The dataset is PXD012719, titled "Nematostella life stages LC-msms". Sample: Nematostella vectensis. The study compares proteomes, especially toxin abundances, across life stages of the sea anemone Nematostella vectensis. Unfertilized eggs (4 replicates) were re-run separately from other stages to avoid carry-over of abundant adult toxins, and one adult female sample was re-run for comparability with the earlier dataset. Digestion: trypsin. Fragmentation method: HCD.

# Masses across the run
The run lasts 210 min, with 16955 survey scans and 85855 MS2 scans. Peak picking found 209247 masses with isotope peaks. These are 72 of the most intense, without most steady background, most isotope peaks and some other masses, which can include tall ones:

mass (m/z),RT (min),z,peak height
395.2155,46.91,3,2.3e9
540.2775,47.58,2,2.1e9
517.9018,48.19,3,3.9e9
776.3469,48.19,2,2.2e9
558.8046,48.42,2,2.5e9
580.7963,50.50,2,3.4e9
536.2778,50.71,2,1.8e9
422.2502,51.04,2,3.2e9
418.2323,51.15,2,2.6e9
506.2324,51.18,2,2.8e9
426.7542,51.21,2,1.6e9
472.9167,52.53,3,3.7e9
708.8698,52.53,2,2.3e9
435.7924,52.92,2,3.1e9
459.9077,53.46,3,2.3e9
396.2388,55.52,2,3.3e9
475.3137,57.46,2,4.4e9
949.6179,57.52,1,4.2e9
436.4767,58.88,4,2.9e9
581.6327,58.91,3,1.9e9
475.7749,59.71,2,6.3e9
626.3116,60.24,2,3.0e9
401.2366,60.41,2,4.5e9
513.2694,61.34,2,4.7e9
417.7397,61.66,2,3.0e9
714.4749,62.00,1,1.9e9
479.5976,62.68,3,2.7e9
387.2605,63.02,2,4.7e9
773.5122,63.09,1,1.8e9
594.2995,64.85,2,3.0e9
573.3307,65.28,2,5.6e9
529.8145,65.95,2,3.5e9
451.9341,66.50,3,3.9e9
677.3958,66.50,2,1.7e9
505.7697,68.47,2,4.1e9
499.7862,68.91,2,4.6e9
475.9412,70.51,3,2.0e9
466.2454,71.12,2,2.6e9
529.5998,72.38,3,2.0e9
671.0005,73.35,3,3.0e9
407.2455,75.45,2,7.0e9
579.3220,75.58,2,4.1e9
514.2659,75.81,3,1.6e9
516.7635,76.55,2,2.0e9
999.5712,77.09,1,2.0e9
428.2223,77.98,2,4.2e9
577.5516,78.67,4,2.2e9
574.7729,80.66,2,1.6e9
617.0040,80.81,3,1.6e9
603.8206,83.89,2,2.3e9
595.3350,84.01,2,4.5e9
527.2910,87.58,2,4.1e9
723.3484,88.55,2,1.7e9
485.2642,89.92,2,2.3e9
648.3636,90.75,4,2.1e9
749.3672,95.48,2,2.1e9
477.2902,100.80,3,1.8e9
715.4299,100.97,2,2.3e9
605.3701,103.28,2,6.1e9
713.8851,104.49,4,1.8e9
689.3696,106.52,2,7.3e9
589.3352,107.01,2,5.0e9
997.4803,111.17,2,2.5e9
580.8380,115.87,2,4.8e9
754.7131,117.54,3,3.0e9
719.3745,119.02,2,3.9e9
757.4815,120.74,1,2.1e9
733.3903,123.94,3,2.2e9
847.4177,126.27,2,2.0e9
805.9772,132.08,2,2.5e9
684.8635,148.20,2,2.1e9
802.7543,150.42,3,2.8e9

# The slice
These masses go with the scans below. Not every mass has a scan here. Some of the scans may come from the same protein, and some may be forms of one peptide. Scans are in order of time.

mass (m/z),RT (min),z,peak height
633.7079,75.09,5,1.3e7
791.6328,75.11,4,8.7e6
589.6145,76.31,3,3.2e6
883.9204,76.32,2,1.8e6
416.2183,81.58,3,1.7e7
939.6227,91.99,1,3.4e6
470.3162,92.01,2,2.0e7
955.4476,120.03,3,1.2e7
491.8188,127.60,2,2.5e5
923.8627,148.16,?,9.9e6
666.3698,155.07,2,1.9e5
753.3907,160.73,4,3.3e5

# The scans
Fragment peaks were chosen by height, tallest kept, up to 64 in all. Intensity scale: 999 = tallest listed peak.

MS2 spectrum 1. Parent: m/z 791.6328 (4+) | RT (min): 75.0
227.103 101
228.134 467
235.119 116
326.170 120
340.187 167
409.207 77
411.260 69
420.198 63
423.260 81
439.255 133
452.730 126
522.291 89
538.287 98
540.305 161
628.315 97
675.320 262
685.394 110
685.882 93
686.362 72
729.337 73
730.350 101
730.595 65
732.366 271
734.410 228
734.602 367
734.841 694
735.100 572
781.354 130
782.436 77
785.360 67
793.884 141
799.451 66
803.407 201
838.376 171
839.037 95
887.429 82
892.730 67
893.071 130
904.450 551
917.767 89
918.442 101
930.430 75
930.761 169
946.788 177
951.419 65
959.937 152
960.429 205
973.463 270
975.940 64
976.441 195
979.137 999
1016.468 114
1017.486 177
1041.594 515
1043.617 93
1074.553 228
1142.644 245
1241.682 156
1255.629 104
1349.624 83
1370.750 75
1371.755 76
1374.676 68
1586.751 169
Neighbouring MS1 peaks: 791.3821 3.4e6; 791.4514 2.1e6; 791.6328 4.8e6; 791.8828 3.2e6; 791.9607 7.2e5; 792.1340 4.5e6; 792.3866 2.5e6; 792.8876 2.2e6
Possible identities:
#1 LNPSSGRPFSASC(cam)SKPDNWGITAGHDYLK picked at isotope +1, 90%
Interpreted peaks:
979.137 y27 3+
904.450 y8
228.134 b2
734.602 y27 4+
732.366 y6
1074.553 y10
803.407 y7
946.788 y26 3+
1586.751 y14
793.884 y14 2+
452.730 y8 2+
1016.468 y18-NH3 2+
538.287 y4
917.767 y25 3+
887.429 y8-NH3
423.260 y3
1374.676 y12
785.360 y21 3+

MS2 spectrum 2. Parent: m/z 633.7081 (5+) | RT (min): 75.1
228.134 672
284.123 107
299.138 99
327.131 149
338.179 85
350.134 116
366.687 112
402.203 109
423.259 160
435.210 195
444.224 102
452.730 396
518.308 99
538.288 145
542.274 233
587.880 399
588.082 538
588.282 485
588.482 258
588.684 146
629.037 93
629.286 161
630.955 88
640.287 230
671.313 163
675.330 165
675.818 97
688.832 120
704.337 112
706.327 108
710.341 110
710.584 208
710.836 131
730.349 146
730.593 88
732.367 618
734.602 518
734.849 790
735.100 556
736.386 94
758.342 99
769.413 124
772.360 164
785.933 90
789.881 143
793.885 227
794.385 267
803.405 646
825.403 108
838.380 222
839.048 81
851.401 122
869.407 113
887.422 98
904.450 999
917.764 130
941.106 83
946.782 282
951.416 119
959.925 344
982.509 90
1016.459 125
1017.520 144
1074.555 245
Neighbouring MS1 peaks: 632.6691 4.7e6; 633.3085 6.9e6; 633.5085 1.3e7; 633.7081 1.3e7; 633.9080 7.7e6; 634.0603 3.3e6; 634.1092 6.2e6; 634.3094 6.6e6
Possible identities:
#1 LNPSSGRPFSASC(cam)SKPDNWGITAGHDYLK picked at isotope +2, 90%
Interpreted peaks:
904.450 y8
228.134 b2
803.405 y7
732.367 y6
588.082 y27 5+ isotope
588.282 y27 5+ 2nd isotope
587.880 y27 5+
452.730 y8 2+
946.782 y26 3+
794.385 y14 2+ isotope
588.482 y27 5+ 3rd isotope
1074.555 y10
793.885 y14 2+
423.259 y3
327.131 internal-PDN
538.288 y4
917.764 y25 3+
1016.459 y18-NH3 2+
366.687 y6 2+
402.203 y7 2+
887.422 y8-NH3
338.179 y5 2+

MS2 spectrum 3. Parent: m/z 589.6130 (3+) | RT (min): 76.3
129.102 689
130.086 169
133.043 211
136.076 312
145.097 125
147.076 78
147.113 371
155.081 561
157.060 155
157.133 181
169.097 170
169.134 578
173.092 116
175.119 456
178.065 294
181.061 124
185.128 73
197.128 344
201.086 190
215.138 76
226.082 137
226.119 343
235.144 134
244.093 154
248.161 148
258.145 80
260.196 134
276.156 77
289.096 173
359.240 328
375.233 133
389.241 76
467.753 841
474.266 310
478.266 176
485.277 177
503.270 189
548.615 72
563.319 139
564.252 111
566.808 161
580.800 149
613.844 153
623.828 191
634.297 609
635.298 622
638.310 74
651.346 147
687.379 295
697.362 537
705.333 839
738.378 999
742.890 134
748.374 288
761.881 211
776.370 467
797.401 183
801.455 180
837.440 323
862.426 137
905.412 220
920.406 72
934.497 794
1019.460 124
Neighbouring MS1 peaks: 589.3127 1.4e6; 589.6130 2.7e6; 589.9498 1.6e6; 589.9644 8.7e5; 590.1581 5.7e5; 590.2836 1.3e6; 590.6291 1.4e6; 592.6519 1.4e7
Possible identities:
#1 KFGC(cam)AAINEAAC(cam)DLAR, 99%
Interpreted peaks:
705.333 y6
635.298 b6
634.297 y5
776.370 y7
175.119 y1
359.240 y3
474.266 y4
748.374 b7
905.412 y8
133.043 immonium C(cam)
289.096 internal-GC(cam)A
862.426 b8
1019.460 y9
564.252 b5

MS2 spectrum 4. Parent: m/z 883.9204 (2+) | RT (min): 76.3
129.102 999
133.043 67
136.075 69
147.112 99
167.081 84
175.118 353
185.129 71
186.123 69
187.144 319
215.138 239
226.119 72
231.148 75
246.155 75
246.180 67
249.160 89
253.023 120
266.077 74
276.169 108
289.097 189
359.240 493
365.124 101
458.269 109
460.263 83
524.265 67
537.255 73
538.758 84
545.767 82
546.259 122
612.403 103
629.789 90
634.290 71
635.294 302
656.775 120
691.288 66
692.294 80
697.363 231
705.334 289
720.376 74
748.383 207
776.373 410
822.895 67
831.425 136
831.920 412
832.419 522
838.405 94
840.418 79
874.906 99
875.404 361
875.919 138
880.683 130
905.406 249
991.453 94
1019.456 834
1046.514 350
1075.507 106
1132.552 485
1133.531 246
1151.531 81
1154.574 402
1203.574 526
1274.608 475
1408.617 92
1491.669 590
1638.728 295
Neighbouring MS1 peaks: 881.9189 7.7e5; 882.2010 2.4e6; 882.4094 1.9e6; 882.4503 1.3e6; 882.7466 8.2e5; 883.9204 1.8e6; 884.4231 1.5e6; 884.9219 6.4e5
Same neutral mass as scan 3, in a different charge state and at about the same time. The peaks in common include that scan's b7, y1, y3, y5, y6, y7, y8 and y9.
Possible identities:
#1 KFGC(cam)AAINEAAC(cam)DLAR, 99%
Interpreted peaks:
1019.456 y9
1491.669 y14
1203.574 y11
359.240 y3
1132.552 y10
1274.608 y12
776.373 y7
875.404 precursor-NH3 2+
175.118 y1
635.294 b6
1638.728 y15
705.334 y6
905.406 y8
1133.531 b11
748.383 b7
289.097 internal-GC(cam)A
276.169 b2
365.124 internal-FGC(cam)
874.906 precursor-H2O 2+
991.453 b9
1408.617 b13
246.155 y2
185.129 internal-AI
634.290 y5
133.043 immonium C(cam)

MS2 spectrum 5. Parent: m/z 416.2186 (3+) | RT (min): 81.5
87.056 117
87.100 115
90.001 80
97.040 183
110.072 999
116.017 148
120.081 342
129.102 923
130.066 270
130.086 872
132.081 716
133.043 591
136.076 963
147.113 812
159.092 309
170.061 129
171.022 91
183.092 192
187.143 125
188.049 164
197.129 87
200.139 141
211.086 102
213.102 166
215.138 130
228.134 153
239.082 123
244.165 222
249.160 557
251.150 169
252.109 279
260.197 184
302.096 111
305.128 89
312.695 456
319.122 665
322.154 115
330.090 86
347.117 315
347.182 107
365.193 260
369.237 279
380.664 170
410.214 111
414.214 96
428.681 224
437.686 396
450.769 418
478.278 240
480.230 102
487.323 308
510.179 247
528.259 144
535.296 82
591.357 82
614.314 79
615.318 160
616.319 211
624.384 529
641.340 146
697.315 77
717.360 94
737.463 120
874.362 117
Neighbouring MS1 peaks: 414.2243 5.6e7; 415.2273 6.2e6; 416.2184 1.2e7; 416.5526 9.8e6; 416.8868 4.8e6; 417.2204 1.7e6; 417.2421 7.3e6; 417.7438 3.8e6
Possible identities:
#1 C(cam)WYIHNLLK, 99%
Interpreted peaks:
110.072 immonium H
136.076 immonium Y
129.102 y1-H2O
130.086 y1-NH3
147.113 y1
319.122 a2
133.043 a1
624.384 y5
312.695 y5 2+
450.769 y7 2+
437.686 b6 2+
347.117 b2
159.092 immonium W
487.323 y4
369.237 y6 2+
252.109 internal-HN
365.193 internal-IHN
510.179 b3
478.278 internal-IHNL
428.681 b6-H2O 2+
244.165 y4 2+
260.197 y2
380.664 b5 2+
251.150 internal-IH
228.134 internal-NL
528.259 internal-YIHN
200.139 internal-NL-CO
187.143 y3 2+
737.463 y6
874.362 b6
87.056 immonium N
410.214 precursor-H2O 3+
414.214 internal-YIH
535.296 y8-NH3 2+

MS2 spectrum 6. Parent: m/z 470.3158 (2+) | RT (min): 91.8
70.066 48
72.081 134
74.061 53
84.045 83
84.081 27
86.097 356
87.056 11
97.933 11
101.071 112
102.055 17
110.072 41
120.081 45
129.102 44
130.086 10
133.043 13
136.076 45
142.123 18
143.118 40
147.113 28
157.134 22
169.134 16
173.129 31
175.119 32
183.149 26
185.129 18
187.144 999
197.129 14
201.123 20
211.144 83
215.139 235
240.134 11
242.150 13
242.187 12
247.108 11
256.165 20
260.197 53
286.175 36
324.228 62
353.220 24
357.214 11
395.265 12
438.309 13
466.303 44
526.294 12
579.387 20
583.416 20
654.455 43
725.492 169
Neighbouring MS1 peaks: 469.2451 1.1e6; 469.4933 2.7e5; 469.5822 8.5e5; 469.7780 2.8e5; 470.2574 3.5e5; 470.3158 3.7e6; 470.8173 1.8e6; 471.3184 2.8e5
Possible identities:
#1 TLAAIPLLK, 99%
Interpreted peaks:
187.144 a2
86.097 immonium L/I
215.139 b2
725.492 y7
211.144 internal-IP
324.228 internal-IPL
260.197 y2
74.061 a1
70.066 immonium P
129.102 y1-H2O
654.455 y6
286.175 b3
147.113 y1
84.081 immonium K-NH3
183.149 internal-IP-CO
353.220 internal-AAIP
157.134 internal-LA-CO
256.165 internal-LAA
583.416 y5
185.129 internal-LA
197.129 b2-H2O
242.187 y2-H2O
395.265 internal-AIPL
357.214 b4
130.086 y1-NH3

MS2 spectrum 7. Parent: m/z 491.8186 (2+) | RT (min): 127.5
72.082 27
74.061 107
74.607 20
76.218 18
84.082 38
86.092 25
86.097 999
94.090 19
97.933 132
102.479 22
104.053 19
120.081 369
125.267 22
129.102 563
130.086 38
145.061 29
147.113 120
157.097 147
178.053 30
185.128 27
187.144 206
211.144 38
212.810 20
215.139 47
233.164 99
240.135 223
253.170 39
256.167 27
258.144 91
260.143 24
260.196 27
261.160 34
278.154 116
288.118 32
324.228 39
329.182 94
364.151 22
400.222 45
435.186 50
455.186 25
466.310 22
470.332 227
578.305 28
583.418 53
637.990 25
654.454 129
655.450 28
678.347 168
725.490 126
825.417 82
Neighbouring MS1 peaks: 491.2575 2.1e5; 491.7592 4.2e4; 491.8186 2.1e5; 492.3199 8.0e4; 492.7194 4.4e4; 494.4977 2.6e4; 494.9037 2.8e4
Against scan 6, the neutral mass is about 43.01 Da heavier. Shared peaks include scan 6's y1, y2, y5, y6 and y7. Moved by the same mass: that scan's b2 to 258.144, b3 to 329.182, b4 to 400.222.
Possible identities:
#1 (carb)-TLAAIPLLK, 90%
Interpreted peaks:
86.097 immonium L/I
129.102 y1-H2O
470.332 y4
240.135 b2-H2O
654.454 y6
725.490 y7
147.113 y1
74.061 immonium T
329.182 b3
258.144 b2
583.418 y5
400.222 b4
324.228 internal-IPL
211.144 internal-IP
84.082 immonium K-NH3
130.086 y1-NH3
145.061 b1
260.196 y2
185.128 internal-LA
256.167 internal-LAA

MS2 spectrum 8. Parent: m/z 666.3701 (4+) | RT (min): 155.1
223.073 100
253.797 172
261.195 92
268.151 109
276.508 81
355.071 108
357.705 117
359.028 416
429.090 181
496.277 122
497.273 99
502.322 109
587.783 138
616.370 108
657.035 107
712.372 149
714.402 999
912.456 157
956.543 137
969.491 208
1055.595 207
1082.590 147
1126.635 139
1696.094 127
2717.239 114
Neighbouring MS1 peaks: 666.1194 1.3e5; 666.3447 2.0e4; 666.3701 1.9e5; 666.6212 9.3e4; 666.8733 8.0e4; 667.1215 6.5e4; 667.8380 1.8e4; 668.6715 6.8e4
Possible identities:
#1 FGIAHAMALGLGPWLAVEIPDLIEK picked at isotope +1, 90%
Interpreted peaks:
714.402 y6
969.491 b10
1055.595 y9
1082.590 b11
1126.635 y10
357.705 y6 2+
502.322 y4

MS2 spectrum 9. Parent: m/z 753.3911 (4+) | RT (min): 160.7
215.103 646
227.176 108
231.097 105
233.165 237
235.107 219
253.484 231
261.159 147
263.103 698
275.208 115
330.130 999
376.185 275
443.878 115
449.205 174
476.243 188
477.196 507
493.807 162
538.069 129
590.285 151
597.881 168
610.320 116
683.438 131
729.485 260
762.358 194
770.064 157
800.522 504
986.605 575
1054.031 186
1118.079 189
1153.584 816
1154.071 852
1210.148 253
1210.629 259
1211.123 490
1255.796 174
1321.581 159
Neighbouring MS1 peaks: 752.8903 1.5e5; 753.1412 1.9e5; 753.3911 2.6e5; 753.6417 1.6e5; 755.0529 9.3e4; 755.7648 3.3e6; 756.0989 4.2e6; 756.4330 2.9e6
Possible identities:
#1 DVDFIIAEYYEHVEEAVWAVELLKK picked at isotope +2, 90%
Interpreted peaks:
330.130 b3
1153.584 y19 2+
263.103 internal-DF
215.103 b2
986.605 y8
477.196 b4
800.522 y7
376.185 internal-DFI
729.485 y6
1210.148 y20 2+
233.165 internal-FI-CO
235.107 internal-DF-CO
1118.079 y18 2+
449.205 a4
493.807 y8 2+
590.285 b5
261.159 internal-FI
275.208 y2
227.176 internal-II

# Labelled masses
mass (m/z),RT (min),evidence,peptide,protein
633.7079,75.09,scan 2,LNPSSGRPFSASC(cam)SKPDNWGITAGHDYLK picked at isotope +2,Hcy-binding domain-containing protein (A7RLS1)
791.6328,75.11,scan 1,LNPSSGRPFSASC(cam)SKPDNWGITAGHDYLK picked at isotope +1,Hcy-binding domain-containing protein (A7RLS1)
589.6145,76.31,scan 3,KFGC(cam)AAINEAAC(cam)DLAR,Hcy-binding domain-containing protein (A7RLS1)
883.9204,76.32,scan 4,KFGC(cam)AAINEAAC(cam)DLAR,Hcy-binding domain-containing protein (A7RLS1)
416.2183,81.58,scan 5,C(cam)WYIHNLLK,v1g214407
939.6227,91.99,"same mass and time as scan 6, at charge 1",TLAAIPLLK,v1g214407
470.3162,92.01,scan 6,TLAAIPLLK,v1g214407
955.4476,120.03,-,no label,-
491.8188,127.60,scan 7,(carb)-TLAAIPLLK,v1g214407
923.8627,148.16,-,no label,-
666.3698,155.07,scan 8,FGIAHAMALGLGPWLAVEIPDLIEK picked at isotope +1,v1g214407
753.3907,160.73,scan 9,DVDFIIAEYYEHVEEAVWAVELLKK picked at isotope +2,Hcy-binding domain-containing protein (A7RLS1)

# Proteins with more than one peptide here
- Scans 1, 2, 3, 4 and 9: 3 peptides of Hcy-binding domain-containing protein (NEMVEDRAFT_v1g236455, A7RLS1). These scans cover residues 87-102, 146-170 and 349-377 of its 398 residues.
- Scans 5, 6, 7 and 8: 3 peptides of Ubiquitin-fold modifier-conjugating enzyme 1 (v1g214407, A7SM54). These scans cover residues 9-17, 69-77 and 132-156 of its 169 residues.